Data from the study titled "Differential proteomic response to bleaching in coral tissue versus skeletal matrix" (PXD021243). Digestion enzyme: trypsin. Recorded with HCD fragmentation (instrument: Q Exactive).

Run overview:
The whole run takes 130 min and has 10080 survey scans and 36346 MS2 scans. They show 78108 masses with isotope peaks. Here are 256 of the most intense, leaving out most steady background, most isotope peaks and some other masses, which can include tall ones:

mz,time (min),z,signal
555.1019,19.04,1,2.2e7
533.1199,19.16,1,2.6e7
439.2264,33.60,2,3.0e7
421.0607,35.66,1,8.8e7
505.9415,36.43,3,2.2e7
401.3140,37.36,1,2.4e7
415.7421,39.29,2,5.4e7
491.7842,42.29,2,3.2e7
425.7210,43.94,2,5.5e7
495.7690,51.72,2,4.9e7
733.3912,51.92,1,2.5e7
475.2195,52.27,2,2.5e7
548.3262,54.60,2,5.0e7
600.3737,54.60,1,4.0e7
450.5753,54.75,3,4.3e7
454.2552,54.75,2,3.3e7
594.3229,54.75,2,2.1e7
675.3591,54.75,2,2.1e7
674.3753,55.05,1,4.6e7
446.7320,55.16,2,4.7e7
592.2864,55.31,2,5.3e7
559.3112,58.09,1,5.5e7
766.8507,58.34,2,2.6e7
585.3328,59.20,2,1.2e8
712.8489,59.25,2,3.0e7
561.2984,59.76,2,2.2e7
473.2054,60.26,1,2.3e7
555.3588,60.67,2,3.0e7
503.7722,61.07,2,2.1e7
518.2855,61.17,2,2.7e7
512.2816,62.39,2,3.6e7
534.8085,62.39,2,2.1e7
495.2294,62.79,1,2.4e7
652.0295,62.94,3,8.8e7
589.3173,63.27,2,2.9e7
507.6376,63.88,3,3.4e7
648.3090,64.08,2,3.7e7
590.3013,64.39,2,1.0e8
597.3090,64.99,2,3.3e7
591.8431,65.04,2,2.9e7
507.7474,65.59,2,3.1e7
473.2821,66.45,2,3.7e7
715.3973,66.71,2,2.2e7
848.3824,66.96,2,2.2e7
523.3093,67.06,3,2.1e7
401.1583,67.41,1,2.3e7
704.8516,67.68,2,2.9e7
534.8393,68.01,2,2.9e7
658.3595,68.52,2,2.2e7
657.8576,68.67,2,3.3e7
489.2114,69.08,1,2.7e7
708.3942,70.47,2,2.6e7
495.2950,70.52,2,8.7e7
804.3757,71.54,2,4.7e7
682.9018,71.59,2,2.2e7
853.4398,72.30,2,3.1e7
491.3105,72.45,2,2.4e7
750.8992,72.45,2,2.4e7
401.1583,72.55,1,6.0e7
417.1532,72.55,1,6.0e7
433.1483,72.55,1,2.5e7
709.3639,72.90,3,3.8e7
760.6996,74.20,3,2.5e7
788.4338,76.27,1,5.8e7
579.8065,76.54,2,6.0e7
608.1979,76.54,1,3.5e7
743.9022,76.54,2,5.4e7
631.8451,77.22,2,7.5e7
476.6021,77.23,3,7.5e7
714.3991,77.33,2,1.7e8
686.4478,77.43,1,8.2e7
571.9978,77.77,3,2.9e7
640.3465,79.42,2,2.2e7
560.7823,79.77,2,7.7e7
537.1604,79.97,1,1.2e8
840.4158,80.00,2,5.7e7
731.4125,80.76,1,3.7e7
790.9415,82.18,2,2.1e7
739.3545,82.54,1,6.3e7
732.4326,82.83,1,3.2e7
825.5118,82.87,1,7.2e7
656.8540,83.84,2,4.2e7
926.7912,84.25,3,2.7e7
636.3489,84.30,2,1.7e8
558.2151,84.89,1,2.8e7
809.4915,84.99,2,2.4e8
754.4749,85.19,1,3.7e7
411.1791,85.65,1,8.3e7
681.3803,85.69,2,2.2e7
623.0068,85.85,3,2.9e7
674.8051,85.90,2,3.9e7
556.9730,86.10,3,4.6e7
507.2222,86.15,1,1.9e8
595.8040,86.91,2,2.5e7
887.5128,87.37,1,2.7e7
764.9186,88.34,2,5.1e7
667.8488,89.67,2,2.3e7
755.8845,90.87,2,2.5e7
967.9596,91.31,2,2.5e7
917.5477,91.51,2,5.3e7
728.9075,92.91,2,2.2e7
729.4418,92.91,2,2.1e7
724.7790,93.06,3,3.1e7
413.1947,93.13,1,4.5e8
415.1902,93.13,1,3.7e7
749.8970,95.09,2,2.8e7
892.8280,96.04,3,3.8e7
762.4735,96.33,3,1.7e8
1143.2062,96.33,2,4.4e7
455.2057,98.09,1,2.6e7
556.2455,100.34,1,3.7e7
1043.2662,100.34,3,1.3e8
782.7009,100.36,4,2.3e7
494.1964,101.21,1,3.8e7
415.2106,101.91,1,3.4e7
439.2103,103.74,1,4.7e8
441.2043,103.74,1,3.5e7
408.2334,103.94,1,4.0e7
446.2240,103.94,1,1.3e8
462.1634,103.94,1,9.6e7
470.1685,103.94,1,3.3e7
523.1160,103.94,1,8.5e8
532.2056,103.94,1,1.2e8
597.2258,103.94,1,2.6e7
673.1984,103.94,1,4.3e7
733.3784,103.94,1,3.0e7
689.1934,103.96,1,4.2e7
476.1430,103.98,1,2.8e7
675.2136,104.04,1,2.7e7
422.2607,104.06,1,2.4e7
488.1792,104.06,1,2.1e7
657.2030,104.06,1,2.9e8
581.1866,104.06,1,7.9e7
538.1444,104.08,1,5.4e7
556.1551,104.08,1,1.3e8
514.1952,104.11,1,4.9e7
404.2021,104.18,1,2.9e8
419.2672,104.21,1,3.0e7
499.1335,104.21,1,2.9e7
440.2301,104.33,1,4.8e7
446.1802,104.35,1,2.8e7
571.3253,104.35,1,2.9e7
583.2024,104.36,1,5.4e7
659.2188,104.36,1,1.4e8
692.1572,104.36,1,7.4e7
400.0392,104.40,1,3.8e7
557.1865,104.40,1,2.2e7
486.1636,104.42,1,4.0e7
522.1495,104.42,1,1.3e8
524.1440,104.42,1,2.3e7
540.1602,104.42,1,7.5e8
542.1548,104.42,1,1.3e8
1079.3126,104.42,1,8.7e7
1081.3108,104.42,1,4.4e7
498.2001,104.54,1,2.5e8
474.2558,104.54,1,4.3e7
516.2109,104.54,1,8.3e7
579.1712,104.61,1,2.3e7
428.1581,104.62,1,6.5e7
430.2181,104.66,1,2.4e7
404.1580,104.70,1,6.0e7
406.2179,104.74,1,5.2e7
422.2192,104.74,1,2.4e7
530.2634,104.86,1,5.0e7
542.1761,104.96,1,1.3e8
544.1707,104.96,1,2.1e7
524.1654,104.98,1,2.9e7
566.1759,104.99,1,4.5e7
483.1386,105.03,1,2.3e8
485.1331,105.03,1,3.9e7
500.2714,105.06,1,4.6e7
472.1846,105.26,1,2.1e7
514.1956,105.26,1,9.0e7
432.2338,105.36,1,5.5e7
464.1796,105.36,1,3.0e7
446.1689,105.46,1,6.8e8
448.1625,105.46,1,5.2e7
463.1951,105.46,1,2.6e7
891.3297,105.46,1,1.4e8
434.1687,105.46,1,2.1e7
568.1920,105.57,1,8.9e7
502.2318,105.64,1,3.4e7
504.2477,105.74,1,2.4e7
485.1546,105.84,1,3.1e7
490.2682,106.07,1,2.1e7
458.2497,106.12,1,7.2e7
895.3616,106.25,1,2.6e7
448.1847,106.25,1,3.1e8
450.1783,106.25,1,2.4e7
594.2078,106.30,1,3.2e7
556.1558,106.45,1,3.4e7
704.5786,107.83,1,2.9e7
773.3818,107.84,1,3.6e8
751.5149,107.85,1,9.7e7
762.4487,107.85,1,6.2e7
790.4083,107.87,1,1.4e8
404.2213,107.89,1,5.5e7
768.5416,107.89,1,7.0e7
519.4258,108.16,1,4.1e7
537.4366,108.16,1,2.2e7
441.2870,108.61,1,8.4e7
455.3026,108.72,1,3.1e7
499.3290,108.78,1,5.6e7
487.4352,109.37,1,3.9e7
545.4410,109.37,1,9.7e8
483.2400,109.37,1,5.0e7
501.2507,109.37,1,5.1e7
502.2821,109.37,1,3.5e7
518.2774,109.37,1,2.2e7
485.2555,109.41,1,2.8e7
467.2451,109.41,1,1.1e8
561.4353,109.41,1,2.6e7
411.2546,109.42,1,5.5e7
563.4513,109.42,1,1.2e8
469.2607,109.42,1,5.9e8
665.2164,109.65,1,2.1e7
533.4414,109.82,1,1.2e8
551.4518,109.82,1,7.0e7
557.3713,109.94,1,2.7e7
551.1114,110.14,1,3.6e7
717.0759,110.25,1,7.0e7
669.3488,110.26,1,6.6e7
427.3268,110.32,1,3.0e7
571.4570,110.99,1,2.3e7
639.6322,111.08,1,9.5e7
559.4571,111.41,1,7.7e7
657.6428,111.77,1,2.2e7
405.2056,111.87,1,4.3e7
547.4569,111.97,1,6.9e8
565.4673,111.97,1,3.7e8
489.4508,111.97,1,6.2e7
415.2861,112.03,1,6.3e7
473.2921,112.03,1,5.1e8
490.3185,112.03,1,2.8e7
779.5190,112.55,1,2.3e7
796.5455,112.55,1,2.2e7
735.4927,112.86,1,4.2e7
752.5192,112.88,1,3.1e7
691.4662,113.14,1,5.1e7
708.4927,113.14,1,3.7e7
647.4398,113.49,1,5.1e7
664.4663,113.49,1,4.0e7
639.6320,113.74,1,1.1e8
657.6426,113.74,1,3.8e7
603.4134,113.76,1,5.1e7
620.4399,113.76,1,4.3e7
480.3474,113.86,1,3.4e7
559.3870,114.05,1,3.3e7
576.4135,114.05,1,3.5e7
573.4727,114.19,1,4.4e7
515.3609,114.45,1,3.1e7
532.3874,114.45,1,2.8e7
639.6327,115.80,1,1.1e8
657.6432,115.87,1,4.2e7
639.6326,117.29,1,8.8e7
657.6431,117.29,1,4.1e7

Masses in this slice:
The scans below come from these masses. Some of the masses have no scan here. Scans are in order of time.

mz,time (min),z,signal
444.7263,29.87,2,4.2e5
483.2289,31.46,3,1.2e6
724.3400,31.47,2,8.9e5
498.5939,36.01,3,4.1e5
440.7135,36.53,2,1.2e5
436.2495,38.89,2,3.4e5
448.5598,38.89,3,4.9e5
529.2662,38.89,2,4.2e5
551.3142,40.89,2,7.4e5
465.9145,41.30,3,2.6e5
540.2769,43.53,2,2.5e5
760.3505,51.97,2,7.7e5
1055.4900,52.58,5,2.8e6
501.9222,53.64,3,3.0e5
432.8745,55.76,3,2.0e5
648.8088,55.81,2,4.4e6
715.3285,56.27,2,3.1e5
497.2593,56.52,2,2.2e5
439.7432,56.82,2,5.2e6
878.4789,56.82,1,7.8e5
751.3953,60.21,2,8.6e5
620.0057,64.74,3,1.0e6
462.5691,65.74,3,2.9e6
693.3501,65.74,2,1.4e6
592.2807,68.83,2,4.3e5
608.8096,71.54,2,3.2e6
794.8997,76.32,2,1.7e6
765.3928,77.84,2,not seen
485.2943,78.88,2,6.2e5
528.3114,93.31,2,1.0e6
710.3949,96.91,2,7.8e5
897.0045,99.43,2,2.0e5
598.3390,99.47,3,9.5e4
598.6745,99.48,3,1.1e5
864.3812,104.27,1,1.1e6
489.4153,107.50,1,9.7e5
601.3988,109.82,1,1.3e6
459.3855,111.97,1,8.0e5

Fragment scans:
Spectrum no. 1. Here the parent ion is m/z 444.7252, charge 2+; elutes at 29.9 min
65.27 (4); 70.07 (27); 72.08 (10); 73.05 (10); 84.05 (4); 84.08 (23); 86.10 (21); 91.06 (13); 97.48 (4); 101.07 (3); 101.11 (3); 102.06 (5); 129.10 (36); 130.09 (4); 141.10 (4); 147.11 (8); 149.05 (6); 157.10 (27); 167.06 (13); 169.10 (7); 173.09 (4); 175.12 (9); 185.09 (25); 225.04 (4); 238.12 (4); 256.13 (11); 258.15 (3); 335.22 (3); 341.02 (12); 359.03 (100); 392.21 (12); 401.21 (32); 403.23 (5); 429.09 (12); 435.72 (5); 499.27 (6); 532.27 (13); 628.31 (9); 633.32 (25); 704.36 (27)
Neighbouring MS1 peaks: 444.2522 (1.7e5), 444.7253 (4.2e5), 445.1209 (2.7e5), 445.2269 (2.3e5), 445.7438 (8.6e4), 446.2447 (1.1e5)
Fragment matches:
y1: 175.12
y3: 403.23
y4: 532.27
y5: 633.32
y6: 704.36
y7(2+): 401.21
b2: 185.09
b3: 256.13
y7-H2O(2+): 392.21
b3-H2O: 238.12
a2: 157.10
precursor-H2O(2+): 435.72
int PA-CO: 141.10
int PA: 169.10
int AT: 173.09
imm. P: 70.07
imm. V: 72.08
imm. E-H2O: 84.05
imm. E: 102.06
Top hit: SPATEVER
Confidence: 99%

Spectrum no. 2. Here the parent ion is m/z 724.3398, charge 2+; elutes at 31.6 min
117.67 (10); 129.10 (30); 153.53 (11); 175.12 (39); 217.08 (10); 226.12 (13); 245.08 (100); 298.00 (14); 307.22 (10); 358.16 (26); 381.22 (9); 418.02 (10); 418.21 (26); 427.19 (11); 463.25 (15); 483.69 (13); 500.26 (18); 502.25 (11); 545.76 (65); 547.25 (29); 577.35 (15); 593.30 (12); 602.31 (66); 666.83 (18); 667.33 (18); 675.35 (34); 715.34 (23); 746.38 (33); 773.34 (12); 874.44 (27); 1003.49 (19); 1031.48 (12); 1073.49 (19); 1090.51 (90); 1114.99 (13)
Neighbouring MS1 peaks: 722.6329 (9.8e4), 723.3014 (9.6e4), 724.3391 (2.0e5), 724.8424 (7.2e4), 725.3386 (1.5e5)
Fragment matches:
y1: 175.12
y3: 418.21
y4: 547.25
y5: 675.35
y6: 746.38
y7: 874.44
y8: 1003.49
y8(2+): 502.25
y9: 1090.51
y9(2+): 545.76
y10(2+): 602.31
y11(2+): 666.83
b2: 245.08
b3: 358.16
b7: 773.34
y9-NH3: 1073.49
y10-H2O(2+): 593.30
b4-H2O: 427.19
a2: 217.08
precursor-H2O(2+): 715.34
y11(2+) isotope: 667.33
Top hit: DEISEQAKENER
Confidence: 99%

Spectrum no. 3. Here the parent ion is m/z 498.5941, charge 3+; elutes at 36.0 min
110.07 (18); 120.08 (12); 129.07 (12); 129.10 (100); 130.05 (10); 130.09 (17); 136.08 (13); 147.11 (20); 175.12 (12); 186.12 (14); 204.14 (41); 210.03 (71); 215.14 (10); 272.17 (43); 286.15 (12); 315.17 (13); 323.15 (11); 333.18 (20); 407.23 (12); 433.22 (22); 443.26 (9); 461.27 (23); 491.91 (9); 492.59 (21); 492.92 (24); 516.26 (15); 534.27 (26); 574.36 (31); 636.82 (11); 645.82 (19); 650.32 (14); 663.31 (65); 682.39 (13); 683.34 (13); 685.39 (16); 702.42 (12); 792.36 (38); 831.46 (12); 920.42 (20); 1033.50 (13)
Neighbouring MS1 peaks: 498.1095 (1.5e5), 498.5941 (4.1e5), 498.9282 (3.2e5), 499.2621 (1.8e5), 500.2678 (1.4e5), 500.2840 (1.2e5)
Fragment matches:
y1: 147.11
y2: 204.14
y3: 333.18
y4: 461.27
y5: 574.36
y6: 702.42
y7: 831.46
b2: 286.15
b3: 433.22
b4: 534.27
b5: 663.31
b6: 792.36
b7: 920.42
b8: 1033.50
b10(2+): 645.82
y1-H2O: 129.10
y1-NH3: 130.09
y2-H2O: 186.12
y3-H2O: 315.17
y4-H2O: 443.26
y6-NH3: 685.39
y7-H2O(2+): 407.23
b4-H2O: 516.26
b5-H2O(2+): 323.15
b10-H2O(2+): 636.82
precursor-H2O(3+): 492.59
precursor-NH3(3+): 492.92
imm. F: 120.08
Top hit: REFTEEQLKEGK
Confidence: 99%

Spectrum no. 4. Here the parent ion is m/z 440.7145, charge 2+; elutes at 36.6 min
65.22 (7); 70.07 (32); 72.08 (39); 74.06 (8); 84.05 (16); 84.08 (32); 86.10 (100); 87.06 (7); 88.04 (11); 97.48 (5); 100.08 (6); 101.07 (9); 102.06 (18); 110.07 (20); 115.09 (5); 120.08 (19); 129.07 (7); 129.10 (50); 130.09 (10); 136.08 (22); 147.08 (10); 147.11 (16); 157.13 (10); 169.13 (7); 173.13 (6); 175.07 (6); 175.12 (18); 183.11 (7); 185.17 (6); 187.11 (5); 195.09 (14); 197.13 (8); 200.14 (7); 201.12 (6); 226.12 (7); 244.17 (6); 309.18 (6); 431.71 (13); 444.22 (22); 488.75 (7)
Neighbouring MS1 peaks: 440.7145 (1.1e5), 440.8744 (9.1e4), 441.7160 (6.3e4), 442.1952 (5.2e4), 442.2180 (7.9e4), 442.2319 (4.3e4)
Fragment matches: no ion series assigned
Top hit: not identified

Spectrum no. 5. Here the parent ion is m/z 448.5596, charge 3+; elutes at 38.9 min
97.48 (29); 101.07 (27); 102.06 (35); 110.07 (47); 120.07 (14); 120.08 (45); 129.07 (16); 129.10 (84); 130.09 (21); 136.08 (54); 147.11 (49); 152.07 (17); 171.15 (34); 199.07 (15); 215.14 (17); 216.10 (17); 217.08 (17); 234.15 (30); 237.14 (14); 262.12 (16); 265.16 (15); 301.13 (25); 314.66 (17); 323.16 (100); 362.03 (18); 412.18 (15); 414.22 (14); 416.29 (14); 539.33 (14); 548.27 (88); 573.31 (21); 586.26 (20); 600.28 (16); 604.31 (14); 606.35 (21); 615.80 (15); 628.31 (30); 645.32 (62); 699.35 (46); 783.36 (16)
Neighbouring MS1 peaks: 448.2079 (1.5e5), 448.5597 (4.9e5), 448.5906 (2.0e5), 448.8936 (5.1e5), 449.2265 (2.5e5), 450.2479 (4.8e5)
Fragment matches:
y1: 147.11
y2: 234.15
y5: 548.27
y6: 645.32
y6(2+): 323.16
y11(2+): 615.80
b3: 414.22
b5: 628.31
b5(2+): 314.66
b6: 699.35
y1-H2O: 129.10
y1-NH3: 130.09
int ES-H2O: 199.07
int ES: 217.08
int HV: 237.14
int YH: 301.13
int PGQE: 412.18
imm. Q: 101.07
imm. E: 102.06
imm. H: 110.07
imm. Y: 136.08
Top hit: IYHVDAPGQESK
Confidence: 99%

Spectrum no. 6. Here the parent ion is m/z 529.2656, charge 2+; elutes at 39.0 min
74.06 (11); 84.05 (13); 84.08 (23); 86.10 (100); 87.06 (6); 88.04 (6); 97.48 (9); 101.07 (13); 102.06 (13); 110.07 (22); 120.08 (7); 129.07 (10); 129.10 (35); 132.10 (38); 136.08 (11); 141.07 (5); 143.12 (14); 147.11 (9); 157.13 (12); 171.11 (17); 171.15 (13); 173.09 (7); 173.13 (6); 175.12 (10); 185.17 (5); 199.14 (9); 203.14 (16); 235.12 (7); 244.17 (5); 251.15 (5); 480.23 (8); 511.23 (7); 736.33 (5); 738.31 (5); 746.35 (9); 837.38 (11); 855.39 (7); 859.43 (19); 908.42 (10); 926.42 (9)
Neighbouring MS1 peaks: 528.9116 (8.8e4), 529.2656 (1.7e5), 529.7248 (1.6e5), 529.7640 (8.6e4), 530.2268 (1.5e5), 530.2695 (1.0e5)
Fragment matches:
y1: 132.10
y2: 203.14
b2: 171.11
b8: 855.39
b9: 926.42
b7-H2O: 736.33
b8-H2O: 837.38
b9-H2O: 908.42
a2: 143.12
int TA: 173.09
imm. T: 74.06
imm. E-H2O: 84.05
imm. L/I: 86.10
imm. D: 88.04
imm. E: 102.06
imm. H: 110.07
Top hit: VADTHETTAI
Confidence: 50%

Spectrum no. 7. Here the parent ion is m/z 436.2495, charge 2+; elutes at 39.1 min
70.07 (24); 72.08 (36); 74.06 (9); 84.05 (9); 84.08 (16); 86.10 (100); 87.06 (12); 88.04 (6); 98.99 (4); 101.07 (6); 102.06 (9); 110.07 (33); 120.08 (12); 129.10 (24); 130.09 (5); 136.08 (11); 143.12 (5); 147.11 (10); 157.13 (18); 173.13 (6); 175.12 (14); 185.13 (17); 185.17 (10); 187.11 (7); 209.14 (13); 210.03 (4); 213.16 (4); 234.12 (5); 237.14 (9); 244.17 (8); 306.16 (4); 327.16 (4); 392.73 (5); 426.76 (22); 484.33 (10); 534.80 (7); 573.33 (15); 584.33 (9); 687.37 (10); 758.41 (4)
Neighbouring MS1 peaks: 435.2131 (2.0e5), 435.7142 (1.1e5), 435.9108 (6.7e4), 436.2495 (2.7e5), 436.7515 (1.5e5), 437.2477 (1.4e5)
Fragment matches:
y1: 147.11
y5: 573.33
y6: 687.37
y7: 758.41
b2: 185.13
y1-H2O: 129.10
y1-NH3: 130.09
a2: 157.13
imm. P: 70.07
imm. T: 74.06
imm. K-NH3: 84.08
imm. L/I: 86.10
imm. N: 87.06
imm. D: 88.04
Top hit: LANPTLDK
Confidence: 80%

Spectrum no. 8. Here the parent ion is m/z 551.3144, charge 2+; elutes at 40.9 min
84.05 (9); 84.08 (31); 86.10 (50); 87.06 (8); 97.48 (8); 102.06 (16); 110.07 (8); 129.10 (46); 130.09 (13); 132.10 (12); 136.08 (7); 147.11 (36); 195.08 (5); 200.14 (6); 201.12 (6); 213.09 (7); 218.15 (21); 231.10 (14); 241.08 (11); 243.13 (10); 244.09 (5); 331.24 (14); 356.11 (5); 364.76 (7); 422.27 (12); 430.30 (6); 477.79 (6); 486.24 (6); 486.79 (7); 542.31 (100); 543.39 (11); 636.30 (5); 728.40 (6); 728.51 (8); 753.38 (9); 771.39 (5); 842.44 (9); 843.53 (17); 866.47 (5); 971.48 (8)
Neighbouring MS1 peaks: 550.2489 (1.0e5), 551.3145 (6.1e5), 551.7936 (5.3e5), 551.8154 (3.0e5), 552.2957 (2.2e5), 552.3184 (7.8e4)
Fragment matches:
y1: 147.11
y2: 218.15
y3: 331.24
y4: 430.30
y5: 543.39
y7: 728.51
y7(2+): 364.76
y8: 843.53
y8(2+): 422.27
y9(2+): 486.79
b7: 771.39
y1-H2O: 129.10
y1-NH3: 130.09
y2-H2O: 200.14
y2-NH3: 201.12
y9-H2O(2+): 477.79
b2-H2O: 241.08
b3-H2O: 356.11
b7-H2O: 753.38
b8-H2O: 866.47
a1: 102.06
a2: 231.10
precursor-H2O(2+): 542.31
imm. E-H2O: 84.05
imm. K-NH3: 84.08
imm. L/I: 86.10
Top hit: EEDGKLVLAK
Confidence: 99%

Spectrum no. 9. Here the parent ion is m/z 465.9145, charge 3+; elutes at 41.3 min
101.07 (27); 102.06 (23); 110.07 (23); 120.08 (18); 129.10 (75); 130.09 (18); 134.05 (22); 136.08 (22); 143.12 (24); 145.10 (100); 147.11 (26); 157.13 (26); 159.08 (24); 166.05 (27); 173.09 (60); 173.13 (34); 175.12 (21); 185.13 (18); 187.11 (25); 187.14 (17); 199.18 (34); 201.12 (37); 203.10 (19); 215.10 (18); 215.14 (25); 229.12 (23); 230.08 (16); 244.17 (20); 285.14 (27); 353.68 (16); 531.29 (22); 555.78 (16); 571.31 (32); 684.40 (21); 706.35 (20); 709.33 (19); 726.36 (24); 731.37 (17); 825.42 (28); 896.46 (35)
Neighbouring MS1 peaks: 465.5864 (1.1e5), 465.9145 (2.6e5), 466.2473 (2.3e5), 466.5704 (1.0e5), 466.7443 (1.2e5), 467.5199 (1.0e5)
Fragment matches:
y1: 147.11
y6: 726.36
y7: 825.42
y8: 896.46
y10(2+): 555.78
b2: 173.09
b6: 571.31
y1-H2O: 129.10
y1-NH3: 130.09
y6-NH3: 709.33
a2: 145.10
imm. Q: 101.07
imm. E: 102.06
imm. H: 110.07
Top hit: TAIDVAVQQGHEK
Confidence: 99%

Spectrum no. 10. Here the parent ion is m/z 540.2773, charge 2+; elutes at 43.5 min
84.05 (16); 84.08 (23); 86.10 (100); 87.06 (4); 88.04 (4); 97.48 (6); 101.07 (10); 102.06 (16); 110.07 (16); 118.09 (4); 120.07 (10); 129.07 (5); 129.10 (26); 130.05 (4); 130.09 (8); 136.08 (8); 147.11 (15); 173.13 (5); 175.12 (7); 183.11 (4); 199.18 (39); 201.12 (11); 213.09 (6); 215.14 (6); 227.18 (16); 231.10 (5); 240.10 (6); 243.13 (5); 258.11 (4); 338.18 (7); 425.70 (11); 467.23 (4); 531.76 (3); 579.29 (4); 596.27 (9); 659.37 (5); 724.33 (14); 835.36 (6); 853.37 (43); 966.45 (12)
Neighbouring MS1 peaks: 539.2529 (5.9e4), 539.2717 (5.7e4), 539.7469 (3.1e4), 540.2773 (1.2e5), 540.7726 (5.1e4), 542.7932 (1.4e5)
Fragment matches:
y1: 175.12
y2: 338.18
y3: 467.23
y4: 596.27
y5: 724.33
y6: 853.37
y7: 966.45
b2: 227.18
y6-H2O: 835.36
a2: 199.18
precursor-NH3(2+): 531.76
int LE-CO: 215.14
int EQ-H2O: 240.10
int LE: 243.13
int EQ: 258.11
imm. E-H2O: 84.05
imm. L/I: 86.10
imm. Q: 101.07
imm. E: 102.06
imm. Y: 136.08
Top hit: ILEQEEYR
Confidence: 99%

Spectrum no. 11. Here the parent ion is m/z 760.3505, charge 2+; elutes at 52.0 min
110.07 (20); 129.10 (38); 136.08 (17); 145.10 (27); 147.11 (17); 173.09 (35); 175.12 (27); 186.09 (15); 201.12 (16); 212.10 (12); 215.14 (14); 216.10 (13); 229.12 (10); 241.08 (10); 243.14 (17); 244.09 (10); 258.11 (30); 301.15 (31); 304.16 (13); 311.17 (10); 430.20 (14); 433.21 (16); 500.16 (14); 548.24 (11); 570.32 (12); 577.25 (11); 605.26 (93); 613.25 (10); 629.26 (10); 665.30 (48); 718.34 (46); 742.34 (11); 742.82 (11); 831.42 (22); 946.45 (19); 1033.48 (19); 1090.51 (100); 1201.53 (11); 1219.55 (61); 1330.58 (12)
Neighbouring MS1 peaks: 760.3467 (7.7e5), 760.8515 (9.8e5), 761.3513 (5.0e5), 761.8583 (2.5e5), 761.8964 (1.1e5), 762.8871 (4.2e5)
Fragment matches:
y1: 175.12
y2: 304.16
y3: 433.21
y4: 548.24
y5: 605.26
y6: 718.34
y7: 831.42
y8: 946.45
y9: 1033.48
y10: 1090.51
y11: 1219.55
b2: 173.09
b3: 301.15
b4: 430.20
y11-H2O: 1201.53
y12-NH3: 1330.58
y12-H2O(2+): 665.30
a2: 145.10
int DL-CO: 201.12
int DL: 229.12
int QE: 258.11
Top hit: TAQEGSDLLGDEER
Confidence: 99%

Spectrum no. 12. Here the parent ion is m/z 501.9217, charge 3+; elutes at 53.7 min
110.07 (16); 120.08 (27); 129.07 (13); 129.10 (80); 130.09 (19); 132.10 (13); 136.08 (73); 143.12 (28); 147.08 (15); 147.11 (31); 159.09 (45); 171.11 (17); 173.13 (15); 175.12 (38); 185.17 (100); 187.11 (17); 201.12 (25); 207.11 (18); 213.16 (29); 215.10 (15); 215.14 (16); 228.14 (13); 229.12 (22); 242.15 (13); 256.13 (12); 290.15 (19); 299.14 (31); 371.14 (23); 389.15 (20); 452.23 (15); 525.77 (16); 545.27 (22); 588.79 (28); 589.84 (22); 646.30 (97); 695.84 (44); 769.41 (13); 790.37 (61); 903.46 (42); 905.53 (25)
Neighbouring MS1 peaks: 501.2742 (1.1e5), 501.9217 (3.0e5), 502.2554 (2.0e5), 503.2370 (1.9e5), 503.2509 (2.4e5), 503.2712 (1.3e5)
Fragment matches:
y1: 175.12
y2: 290.15
y6: 790.37
y7: 903.46
y7(2+): 452.23
y8(2+): 545.27
y9(2+): 588.79
y10(2+): 646.30
y11(2+): 695.84
b2: 213.16
a2: 185.17
int VD-CO: 187.11
int VD: 215.10
int IN: 228.14
int DSW-H2O: 371.14
int DSW: 389.15
imm. W: 159.09
Top hit: IVDSWINEKEDR
Confidence: 99%

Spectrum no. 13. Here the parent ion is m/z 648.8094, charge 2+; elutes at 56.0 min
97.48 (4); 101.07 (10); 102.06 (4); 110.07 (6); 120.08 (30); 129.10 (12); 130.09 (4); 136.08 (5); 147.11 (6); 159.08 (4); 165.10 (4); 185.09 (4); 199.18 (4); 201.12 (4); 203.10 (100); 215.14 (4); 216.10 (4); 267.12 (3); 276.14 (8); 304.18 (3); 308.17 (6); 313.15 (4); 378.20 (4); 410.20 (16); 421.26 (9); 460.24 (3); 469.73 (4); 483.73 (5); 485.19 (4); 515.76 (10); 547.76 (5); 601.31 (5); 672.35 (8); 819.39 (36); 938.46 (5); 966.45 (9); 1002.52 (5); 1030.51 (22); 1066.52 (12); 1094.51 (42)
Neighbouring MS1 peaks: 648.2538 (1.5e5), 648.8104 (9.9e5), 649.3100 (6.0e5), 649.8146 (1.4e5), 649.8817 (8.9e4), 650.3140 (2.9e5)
Fragment matches:
y2: 203.10
b2: 304.18
b5: 601.31
b6: 672.35
b7: 819.39
b7(2+): 410.20
b8: 966.45
b8(2+): 483.73
b9: 1094.51
b9(2+): 547.76
y2-H2O: 185.09
y3-H2O: 313.15
b9-CH4SO: 1030.51
a8: 938.46
a9: 1066.52
int FQ: 276.14
imm. Q: 101.07
imm. E: 102.06
imm. F: 120.08
Top hit: FRAPEAM[Oxidation]FQPS
Confidence: 99%

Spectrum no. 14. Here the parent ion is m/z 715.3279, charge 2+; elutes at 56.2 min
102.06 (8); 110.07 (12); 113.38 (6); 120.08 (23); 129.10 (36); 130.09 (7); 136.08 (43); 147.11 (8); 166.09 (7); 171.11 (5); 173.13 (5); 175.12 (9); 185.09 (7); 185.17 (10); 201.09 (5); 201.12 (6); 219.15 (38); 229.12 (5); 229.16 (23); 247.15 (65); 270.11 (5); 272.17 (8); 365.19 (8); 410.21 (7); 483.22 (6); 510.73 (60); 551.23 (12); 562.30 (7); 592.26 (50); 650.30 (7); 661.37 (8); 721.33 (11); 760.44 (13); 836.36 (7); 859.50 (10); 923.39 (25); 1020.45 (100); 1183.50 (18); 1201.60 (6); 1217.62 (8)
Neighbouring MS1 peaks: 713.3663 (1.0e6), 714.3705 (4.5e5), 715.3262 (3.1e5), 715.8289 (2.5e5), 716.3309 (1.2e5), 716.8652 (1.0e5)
Fragment matches:
y1: 175.12
y4: 551.23
y5: 650.30
y6: 721.33
y7: 836.36
y8: 923.39
y9: 1020.45
y9(2+): 510.73
y10: 1183.50
y10(2+): 592.26
b2: 247.15
b3: 410.21
a2: 219.15
int AV: 171.11
int PS: 185.09
imm. E: 102.06
imm. F: 120.08
imm. Y: 136.08
Top hit: VFYPSDAVSC[Carbamidomethyl]ER
Confidence: 99%

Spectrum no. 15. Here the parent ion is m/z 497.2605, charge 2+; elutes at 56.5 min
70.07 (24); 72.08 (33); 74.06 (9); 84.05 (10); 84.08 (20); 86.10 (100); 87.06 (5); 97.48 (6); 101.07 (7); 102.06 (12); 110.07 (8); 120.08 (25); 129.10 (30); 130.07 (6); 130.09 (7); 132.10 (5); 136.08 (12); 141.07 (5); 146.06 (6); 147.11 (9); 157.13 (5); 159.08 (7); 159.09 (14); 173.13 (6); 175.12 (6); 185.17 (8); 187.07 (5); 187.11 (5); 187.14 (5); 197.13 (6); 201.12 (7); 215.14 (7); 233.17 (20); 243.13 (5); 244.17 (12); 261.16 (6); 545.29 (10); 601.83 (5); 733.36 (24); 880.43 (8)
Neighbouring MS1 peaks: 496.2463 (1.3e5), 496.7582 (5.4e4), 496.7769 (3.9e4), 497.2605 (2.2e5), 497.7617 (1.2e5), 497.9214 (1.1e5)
Fragment matches:
y1: 147.11
y2: 244.17
y6: 733.36
y7: 880.43
b2: 261.16
y1-H2O: 129.10
y1-NH3: 130.09
a2: 233.17
imm. P: 70.07
imm. E-H2O: 84.05
imm. K-NH3: 84.08
imm. L/I: 86.10
imm. E: 102.06
imm. F: 120.08
Top hit: IFSEC[Carbamidomethyl]LPK
Confidence: 95%

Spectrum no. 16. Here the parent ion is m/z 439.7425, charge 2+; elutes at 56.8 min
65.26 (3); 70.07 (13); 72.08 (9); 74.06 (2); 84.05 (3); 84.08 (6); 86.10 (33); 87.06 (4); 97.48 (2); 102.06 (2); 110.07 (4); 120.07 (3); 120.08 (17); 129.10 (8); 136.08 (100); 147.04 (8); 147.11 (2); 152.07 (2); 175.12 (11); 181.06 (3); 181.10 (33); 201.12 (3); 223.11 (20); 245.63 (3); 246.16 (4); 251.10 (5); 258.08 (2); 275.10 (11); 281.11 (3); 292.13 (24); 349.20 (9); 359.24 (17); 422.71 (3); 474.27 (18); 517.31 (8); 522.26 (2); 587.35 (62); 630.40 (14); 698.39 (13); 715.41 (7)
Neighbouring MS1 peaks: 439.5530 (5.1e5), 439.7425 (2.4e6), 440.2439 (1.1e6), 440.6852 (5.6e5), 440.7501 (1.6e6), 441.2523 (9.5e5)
Fragment matches:
y1: 175.12
y2: 246.16
y3: 359.24
y4: 474.27
y5: 587.35
y6: 715.41
b2: 292.13
y6-NH3: 698.39
y6-H2O(2+): 349.20
b2-NH3: 275.10
imm. Q-NH3: 84.05
imm. L/I: 86.10
imm. Y: 136.08
Top hit: YQIDLAR
Confidence: 99%

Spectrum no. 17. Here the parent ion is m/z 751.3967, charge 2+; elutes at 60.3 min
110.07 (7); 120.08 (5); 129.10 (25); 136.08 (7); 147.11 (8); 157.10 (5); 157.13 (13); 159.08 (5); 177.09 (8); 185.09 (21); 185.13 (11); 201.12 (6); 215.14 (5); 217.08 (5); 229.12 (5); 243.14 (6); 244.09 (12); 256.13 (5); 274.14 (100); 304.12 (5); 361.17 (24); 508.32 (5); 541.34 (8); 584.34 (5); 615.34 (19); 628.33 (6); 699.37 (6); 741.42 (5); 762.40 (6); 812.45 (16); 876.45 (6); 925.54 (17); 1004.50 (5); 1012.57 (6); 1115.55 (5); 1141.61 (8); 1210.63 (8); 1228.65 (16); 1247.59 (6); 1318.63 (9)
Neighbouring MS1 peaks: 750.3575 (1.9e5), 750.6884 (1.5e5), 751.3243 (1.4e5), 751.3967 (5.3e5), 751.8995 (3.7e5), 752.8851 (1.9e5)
Fragment matches:
y2: 177.09
y3: 274.14
y4: 361.17
b2: 185.13
b6: 584.34
b7: 699.37
b8: 812.45
b9: 925.54
b10: 1012.57
b11: 1141.61
b12: 1228.65
y2-H2O: 159.08
y3-H2O: 256.13
b12-H2O: 1210.63
a2: 157.13
int SP-CO: 157.10
int SP: 185.09
int IS: 201.12
int SE: 217.08
int DI: 229.12
int SES: 304.12
Top hit: ALKEAADIISESPSA
Confidence: 99%

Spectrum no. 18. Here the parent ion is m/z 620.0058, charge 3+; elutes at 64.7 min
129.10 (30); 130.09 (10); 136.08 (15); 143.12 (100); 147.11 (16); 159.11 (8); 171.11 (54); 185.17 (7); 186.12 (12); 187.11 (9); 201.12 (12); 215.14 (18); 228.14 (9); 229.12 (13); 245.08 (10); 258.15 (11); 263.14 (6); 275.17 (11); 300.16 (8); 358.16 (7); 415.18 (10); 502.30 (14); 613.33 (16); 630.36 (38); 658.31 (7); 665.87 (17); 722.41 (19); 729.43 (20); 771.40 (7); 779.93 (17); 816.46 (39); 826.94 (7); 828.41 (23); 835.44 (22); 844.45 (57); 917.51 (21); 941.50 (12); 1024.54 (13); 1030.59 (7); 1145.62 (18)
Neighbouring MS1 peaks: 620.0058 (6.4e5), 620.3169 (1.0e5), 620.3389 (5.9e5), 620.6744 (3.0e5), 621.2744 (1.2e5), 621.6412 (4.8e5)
Fragment matches:
y1: 147.11
y2: 275.17
y4: 502.30
y5: 630.36
y6: 729.43
y7: 816.46
y8: 917.51
y9: 1030.59
y10: 1145.62
y12(2+): 665.87
b8: 828.41
b9: 941.50
y1-H2O: 129.10
y1-NH3: 130.09
y2-NH3: 258.15
y5-NH3: 613.33
b10-H2O: 1024.54
int LED: 358.16
Top hit: ALEDVGKDLTSVQNLQK
Confidence: 95%

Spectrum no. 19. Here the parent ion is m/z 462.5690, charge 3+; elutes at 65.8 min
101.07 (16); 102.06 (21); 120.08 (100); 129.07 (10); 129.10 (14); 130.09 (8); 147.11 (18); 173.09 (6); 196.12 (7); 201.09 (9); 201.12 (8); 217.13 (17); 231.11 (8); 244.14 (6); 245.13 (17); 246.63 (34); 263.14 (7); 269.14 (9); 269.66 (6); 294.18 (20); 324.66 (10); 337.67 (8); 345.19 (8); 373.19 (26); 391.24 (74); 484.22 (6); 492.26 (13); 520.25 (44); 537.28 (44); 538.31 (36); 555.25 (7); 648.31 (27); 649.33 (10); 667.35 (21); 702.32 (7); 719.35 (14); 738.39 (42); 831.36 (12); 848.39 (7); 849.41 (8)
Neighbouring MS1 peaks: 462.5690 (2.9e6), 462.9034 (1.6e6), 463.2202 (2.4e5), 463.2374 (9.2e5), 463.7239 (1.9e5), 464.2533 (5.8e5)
Fragment matches:
y1: 147.11
y2: 294.18
y3: 391.24
y3(2+): 196.12
y4: 538.31
y4(2+): 269.66
y5: 667.35
y6: 738.39
b2: 244.14
b3: 373.19
b4: 520.25
b5: 648.31
b5(2+): 324.66
b6: 719.35
b7: 848.39
y1-H2O: 129.10
y1-NH3: 130.09
y5-H2O: 649.33
y7-NH3: 849.41
b6-NH3: 702.32
b7-NH3: 831.36
a3: 345.19
a4: 492.26
int AE-CO: 173.09
int AE: 201.09
int FP-CO: 217.13
int FP: 245.13
imm. Q: 101.07
imm. E: 102.06
imm. F: 120.08
Top hit: SREFQAEFPFK
Confidence: 99%

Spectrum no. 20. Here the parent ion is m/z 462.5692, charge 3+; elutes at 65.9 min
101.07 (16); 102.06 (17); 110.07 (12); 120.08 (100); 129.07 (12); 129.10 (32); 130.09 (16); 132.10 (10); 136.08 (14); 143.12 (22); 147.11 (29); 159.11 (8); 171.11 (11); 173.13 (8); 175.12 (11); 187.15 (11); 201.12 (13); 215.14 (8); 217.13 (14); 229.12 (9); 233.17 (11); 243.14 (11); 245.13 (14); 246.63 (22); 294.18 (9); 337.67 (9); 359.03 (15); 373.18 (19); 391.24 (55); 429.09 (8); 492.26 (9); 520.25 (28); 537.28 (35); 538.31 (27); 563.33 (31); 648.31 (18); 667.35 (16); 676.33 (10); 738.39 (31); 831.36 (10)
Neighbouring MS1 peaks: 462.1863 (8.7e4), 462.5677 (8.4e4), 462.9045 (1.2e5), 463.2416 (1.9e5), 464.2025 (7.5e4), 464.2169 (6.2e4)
The same precursor as scan 19 and at about the same time. Shared peaks include scan 19's b4, b5, y1, y2, y3, y4, y5 and y6.
Fragment matches:
y1: 147.11
y2: 294.18
y3: 391.24
y4: 538.31
y5: 667.35
y6: 738.39
b3: 373.18
b4: 520.25
b5: 648.31
y1-H2O: 129.10
y1-NH3: 130.09
b7-NH3: 831.36
a4: 492.26
int FP-CO: 217.13
int FP: 245.13
imm. Q: 101.07
imm. E: 102.06
imm. F: 120.08
Top hit: SREFQAEFPFK
Confidence: 99%

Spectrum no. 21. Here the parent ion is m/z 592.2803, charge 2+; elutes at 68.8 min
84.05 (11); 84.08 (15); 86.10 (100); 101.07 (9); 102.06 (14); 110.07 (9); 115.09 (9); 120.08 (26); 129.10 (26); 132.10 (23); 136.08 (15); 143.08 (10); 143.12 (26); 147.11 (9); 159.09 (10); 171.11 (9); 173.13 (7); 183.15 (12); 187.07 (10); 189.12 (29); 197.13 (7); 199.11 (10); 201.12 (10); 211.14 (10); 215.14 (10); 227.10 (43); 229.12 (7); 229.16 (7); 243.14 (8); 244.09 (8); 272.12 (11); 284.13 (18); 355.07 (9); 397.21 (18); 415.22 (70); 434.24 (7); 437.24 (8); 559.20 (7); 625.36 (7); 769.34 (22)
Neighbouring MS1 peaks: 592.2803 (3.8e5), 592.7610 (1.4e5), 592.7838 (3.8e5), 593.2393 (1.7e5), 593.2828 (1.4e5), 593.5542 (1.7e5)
Fragment matches:
y1: 132.10
y2: 189.12
y4: 415.22
y6: 625.36
b2: 187.07
b3: 244.09
b6: 559.20
b8: 769.34
y2-H2O: 171.11
y4-H2O: 397.21
int PL-CO: 183.15
int EP-CO: 199.11
int PL: 211.14
int EP: 227.10
int PEG: 284.13
int EPLP: 437.24
imm. E-H2O: 84.05
imm. L/I: 86.10
imm. E: 102.06
Top hit: ADGGEEPLPEGI
Confidence: 99%

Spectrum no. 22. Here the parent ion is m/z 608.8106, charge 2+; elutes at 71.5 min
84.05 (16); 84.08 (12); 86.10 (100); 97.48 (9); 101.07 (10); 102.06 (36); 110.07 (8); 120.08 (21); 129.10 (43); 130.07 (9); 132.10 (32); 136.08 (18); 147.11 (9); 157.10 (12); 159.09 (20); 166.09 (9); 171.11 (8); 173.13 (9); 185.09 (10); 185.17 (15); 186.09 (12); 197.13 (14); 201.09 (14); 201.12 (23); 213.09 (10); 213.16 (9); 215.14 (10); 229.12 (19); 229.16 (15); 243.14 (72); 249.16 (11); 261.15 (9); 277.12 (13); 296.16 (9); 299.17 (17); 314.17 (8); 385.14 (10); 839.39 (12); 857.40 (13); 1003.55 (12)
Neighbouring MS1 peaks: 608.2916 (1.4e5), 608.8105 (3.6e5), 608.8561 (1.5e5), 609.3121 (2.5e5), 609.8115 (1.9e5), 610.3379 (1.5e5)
Fragment matches:
y1: 132.10
y2: 261.15
b2: 186.09
b3: 299.17
b8: 857.40
y2-H2O: 243.14
b8-H2O: 839.39
imm. E-H2O: 84.05
imm. L/I: 86.10
imm. Q: 101.07
imm. E: 102.06
Top hit: NALAQETEVEL
Confidence: 99%

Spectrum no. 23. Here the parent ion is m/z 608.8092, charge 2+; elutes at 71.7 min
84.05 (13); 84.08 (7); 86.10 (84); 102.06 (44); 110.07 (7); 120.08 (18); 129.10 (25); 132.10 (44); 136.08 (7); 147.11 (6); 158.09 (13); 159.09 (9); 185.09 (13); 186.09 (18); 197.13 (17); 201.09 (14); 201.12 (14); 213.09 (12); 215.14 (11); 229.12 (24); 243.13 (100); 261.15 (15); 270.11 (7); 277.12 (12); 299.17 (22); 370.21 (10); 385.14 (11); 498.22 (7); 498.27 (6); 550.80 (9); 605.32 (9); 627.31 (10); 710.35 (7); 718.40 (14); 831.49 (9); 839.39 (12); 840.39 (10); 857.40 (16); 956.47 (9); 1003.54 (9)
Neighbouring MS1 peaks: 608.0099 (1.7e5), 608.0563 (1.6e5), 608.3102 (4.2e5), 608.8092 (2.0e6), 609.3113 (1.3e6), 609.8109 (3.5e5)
Same precursor as scan 22 and at about the same time. Shared peaks include that scan's b2, b3, b8, y1 and y2.
Fragment matches:
y1: 132.10
y2: 261.15
b2: 186.09
b3: 299.17
b4: 370.21
b5: 498.27
b6: 627.31
b8: 857.40
b9: 956.47
y2-H2O: 243.13
b7-H2O: 710.35
b8-H2O: 839.39
b8-NH3: 840.39
a2: 158.09
int EV-CO: 201.12
int EV: 229.12
imm. E-H2O: 84.05
imm. L/I: 86.10
imm. E: 102.06
Top hit: NALAQETEVEL
Confidence: 99%

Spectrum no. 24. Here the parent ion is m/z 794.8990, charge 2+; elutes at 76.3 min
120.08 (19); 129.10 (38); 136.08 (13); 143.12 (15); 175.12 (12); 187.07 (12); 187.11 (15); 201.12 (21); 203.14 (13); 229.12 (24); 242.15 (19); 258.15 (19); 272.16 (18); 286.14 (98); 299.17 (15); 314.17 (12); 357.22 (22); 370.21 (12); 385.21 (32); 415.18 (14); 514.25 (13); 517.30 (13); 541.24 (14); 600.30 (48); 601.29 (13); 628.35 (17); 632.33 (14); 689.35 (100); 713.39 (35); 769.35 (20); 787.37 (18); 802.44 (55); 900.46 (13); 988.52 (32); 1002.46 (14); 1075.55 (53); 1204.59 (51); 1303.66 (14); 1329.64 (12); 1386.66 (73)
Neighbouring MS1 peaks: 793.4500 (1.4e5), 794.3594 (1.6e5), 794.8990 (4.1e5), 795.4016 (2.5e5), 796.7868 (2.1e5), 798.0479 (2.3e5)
Fragment matches:
y2: 203.14
y5: 517.30
y6: 632.33
y7: 689.35
y8: 802.44
y9: 988.52
y10: 1075.55
y11: 1204.59
y12: 1303.66
b2: 187.07
b3: 286.14
b4: 385.21
b5: 514.25
b6: 601.29
b7: 787.37
b12: 1329.64
b13: 1386.66
y3-H2O: 242.15
b7-H2O: 769.35
a3: 258.15
a4: 357.22
int VE-CO: 201.12
int VE: 229.12
int DVV: 314.17
Top hit: ADVVESWIGDKEGIA
Confidence: 99%

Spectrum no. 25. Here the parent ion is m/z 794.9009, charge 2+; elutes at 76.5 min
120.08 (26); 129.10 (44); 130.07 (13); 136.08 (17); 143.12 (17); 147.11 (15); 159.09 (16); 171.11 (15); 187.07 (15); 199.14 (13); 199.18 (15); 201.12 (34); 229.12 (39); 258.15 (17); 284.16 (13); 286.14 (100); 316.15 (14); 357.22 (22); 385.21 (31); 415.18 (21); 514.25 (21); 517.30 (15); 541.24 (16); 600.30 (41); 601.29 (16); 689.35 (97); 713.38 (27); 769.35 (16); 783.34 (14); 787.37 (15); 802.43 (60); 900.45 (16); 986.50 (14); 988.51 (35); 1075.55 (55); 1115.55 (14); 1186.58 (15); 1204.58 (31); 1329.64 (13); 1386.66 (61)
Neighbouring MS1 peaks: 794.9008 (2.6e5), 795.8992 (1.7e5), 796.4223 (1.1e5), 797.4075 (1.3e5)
Same precursor as scan 24 and at about the same time. Shared peaks include that scan's b12, b13, y5, y7, y8, y9, y10 and y11.
Fragment matches:
y5: 517.30
y7: 689.35
y8: 802.43
y9: 988.51
y10: 1075.55
y11: 1204.58
b2: 187.07
b3: 286.14
b4: 385.21
b5: 514.25
b6: 601.29
b7: 787.37
b8: 900.45
b12: 1329.64
b13: 1386.66
y11-H2O: 1186.58
b7-H2O: 769.35
a3: 258.15
a4: 357.22
int IG-CO: 143.12
int IG: 171.11
int VV: 199.14
int VE-CO: 201.12
int VE: 229.12
int VES: 316.15
imm. W: 159.09
Top hit: ADVVESWIGDKEGIA
Confidence: 99%

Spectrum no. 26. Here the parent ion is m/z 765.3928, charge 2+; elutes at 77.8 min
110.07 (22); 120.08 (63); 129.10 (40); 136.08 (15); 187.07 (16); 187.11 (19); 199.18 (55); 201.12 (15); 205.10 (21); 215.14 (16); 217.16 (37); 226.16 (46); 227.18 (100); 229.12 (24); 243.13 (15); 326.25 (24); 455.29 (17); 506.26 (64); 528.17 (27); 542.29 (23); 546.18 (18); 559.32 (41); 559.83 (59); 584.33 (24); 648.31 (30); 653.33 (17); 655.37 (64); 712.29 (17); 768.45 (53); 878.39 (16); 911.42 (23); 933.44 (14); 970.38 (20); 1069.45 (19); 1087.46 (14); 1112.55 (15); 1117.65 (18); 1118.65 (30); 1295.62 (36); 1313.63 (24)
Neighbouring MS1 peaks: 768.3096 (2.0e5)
Fragment matches:
y2: 217.16
b2: 227.18
b3: 326.25
b4: 455.29
b5: 584.33
b6: 655.37
b7: 768.45
b10: 1112.55
b12: 1313.63
b12-H2O: 1295.62
a2: 199.18
Top hit: LLVEEAINDDNSVV
Confidence: 99%

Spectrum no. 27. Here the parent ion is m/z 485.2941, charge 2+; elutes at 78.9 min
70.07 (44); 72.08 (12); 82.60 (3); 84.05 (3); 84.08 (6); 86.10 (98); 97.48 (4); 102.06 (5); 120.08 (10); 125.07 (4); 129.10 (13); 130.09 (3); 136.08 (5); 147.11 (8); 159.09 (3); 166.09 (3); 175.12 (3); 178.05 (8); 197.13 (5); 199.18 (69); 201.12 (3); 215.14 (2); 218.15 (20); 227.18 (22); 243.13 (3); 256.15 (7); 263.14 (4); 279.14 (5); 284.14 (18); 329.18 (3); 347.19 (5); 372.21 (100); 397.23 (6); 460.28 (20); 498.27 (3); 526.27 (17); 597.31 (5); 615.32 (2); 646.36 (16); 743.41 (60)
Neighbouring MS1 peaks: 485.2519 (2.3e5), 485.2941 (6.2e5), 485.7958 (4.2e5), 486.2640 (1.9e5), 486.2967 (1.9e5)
Fragment matches:
y1: 147.11
y2: 218.15
y3: 347.19
y4: 460.28
y5: 646.36
y6: 743.41
y6(2+): 372.21
b2: 227.18
y1-H2O: 129.10
y1-NH3: 130.09
y2-NH3: 201.12
y3-H2O: 329.18
a2: 199.18
int LE-CO: 215.14
int LE: 243.13
int PW-CO: 256.15
int PW: 284.14
int LPW: 397.23
int PWLE: 526.27
int PWLEA: 597.31
imm. P: 70.07
imm. E-H2O: 84.05
imm. K-NH3: 84.08
imm. L/I: 86.10
imm. E: 102.06
imm. W: 159.09
Top hit: LLPWLEAK
Confidence: 99%

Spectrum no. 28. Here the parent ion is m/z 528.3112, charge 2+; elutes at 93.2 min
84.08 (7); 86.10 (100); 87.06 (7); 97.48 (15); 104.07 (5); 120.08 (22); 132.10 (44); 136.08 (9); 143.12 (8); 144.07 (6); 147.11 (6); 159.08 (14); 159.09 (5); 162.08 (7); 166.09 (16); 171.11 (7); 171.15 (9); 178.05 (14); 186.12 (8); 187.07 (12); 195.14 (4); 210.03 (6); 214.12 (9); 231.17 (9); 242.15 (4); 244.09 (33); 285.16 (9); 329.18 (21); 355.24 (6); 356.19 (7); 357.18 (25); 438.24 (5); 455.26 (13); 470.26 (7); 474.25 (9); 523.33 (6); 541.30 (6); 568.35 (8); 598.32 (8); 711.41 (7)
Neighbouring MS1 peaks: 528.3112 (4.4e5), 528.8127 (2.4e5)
Fragment matches:
y1: 132.10
y2: 231.17
b2: 187.07
b3: 244.09
b4: 357.18
b5: 470.26
b6: 541.30
b7: 598.32
b8: 711.41
a2: 159.08
a4: 329.18
int GI-CO: 143.12
int GI: 171.11
int NV-CO: 186.12
int NV: 214.12
int AGI: 242.15
int GIN: 285.16
int AGII: 355.24
int AGIN: 356.19
imm. L/I: 86.10
imm. N: 87.06
Top hit: DAGIIAGINVL
Confidence: 99%

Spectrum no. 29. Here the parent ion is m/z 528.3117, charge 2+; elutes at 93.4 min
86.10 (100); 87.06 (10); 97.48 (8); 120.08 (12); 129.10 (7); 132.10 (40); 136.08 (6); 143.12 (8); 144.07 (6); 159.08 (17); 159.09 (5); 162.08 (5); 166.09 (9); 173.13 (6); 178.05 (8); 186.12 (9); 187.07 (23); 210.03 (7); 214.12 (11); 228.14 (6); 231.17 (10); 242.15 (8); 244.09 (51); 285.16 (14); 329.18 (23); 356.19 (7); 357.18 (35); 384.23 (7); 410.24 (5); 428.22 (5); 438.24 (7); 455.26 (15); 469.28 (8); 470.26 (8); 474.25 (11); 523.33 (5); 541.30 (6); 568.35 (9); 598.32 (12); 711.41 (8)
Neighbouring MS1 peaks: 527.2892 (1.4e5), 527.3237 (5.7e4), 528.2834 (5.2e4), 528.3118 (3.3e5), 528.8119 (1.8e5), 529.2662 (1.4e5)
Same precursor as scan 28 and at about the same time. The peaks in common include that scan's b3, b4, b5, b6, b7, b8, y1 and y2.
Fragment matches:
y1: 132.10
y2: 231.17
b2: 187.07
b3: 244.09
b4: 357.18
b5: 470.26
b6: 541.30
b7: 598.32
b8: 711.41
a2: 159.08
a4: 329.18
int NV-CO: 186.12
int NV: 214.12
int IN: 228.14
int AGI: 242.15
int GIN: 285.16
int GINV: 384.23
imm. L/I: 86.10
imm. N: 87.06
Top hit: DAGIIAGINVL
Confidence: 99%

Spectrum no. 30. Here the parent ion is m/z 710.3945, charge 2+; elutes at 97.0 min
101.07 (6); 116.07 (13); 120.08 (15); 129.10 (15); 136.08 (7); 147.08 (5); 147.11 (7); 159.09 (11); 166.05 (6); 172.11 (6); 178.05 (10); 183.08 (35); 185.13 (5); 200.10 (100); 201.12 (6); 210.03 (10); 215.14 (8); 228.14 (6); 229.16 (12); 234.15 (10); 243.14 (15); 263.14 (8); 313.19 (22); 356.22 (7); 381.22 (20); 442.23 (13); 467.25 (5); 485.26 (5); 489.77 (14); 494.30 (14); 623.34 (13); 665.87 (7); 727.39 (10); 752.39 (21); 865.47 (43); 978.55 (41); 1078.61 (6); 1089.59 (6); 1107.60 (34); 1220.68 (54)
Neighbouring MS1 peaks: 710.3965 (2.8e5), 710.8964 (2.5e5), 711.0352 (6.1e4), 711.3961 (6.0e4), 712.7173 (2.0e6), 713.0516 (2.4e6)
Fragment matches:
y1: 147.11
y2: 234.15
y3: 381.22
y4: 494.30
y5: 623.34
y6: 752.39
y7: 865.47
y8: 978.55
y9: 1107.60
y10: 1220.68
b2: 200.10
b3: 313.19
b4: 442.23
y1-H2O: 129.10
y9-H2O: 1089.59
y11-H2O(2+): 665.87
b2-NH3: 183.08
a2: 172.11
int LE-CO: 215.14
int LE: 243.14
int LEI: 356.22
int EILE: 485.26
imm. Q: 101.07
imm. F: 120.08
Top hit: AQLEILEELFSK
Confidence: 99%

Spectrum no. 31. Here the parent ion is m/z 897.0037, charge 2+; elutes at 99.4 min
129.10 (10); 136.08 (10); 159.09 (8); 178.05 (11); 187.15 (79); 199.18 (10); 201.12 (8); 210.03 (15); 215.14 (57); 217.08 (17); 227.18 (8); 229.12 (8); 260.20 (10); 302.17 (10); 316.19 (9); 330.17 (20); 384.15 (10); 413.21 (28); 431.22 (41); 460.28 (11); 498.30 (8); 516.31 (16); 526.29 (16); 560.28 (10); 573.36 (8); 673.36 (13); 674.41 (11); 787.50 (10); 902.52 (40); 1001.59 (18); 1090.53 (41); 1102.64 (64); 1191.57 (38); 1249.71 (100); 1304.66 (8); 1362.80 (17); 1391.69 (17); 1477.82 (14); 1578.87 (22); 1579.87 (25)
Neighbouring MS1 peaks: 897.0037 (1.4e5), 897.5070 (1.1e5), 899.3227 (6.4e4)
Fragment matches:
y2: 260.20
y4: 460.28
y5: 573.36
y6: 674.41
y7: 787.50
y8: 902.52
y9: 1001.59
y10: 1102.64
y11: 1249.71
y12: 1362.80
y13: 1477.82
y14: 1578.87
b2: 215.14
b3: 316.19
b4: 431.22
y1-H2O: 129.10
b4-H2O: 413.21
b5-H2O: 526.29
b6-H2O: 673.36
a2: 187.15
int TV: 201.12
int TD: 217.08
int DI: 229.12
int ITD: 330.17
y14 isotope: 1579.87
Top hit: TITDIFTVDLTLAEIK
Confidence: 99%

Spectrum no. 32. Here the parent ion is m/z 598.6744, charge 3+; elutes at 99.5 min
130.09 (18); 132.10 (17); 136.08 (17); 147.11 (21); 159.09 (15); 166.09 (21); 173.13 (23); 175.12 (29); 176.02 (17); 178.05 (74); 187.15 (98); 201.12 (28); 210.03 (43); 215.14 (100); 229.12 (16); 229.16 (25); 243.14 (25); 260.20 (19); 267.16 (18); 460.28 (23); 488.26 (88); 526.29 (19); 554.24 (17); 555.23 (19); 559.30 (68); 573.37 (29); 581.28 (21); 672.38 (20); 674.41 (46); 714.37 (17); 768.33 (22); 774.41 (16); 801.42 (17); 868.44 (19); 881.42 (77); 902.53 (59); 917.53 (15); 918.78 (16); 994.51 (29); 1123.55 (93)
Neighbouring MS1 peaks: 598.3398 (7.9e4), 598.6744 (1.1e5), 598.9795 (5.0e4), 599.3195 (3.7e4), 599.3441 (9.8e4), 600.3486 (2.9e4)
Fragment matches:
y1: 147.11
y2: 260.20
y4: 460.28
y5: 573.37
y6: 674.41
y8: 902.53
b2: 215.14
y1-NH3: 130.09
b5-H2O: 526.29
b7-H2O: 774.41
a2: 187.15
Top hit: TITDIFTVDLTLAEIK isolated at M+1
Confidence: 90%

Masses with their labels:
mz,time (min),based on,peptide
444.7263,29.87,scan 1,SPATEVER
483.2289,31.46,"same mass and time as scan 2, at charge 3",DEISEQAKENER
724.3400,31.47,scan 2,DEISEQAKENER
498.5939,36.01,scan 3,REFTEEQLKEGK
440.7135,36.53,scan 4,no label
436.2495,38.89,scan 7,LANPTLDK (uncertain)
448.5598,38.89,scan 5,IYHVDAPGQESK
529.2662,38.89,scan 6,VADTHETTAI (uncertain)
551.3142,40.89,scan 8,EEDGKLVLAK
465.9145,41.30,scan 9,TAIDVAVQQGHEK
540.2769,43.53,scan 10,ILEQEEYR
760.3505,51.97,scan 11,TAQEGSDLLGDEER
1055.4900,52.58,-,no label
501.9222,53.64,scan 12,IVDSWINEKEDR
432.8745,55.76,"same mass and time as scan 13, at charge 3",FRAPEAM[Oxidation]FQPS
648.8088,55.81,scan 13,FRAPEAM[Oxidation]FQPS
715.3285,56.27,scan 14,VFYPSDAVSC[Carbamidomethyl]ER
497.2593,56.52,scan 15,IFSEC[Carbamidomethyl]LPK
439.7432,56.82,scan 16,YQIDLAR
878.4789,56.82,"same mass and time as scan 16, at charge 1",YQIDLAR
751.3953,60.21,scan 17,ALKEAADIISESPSA
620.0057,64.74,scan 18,ALEDVGKDLTSVQNLQK
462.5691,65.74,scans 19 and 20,SREFQAEFPFK
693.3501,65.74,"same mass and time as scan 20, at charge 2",SREFQAEFPFK
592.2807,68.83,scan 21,ADGGEEPLPEGI
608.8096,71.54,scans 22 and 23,NALAQETEVEL
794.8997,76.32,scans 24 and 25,ADVVESWIGDKEGIA
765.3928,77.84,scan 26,LLVEEAINDDNSVV
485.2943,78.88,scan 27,LLPWLEAK
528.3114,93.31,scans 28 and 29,DAGIIAGINVL
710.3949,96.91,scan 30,AQLEILEELFSK
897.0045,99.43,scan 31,TITDIFTVDLTLAEIK
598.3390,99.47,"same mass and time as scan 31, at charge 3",TITDIFTVDLTLAEIK
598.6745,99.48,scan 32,TITDIFTVDLTLAEIK isolated at M+1
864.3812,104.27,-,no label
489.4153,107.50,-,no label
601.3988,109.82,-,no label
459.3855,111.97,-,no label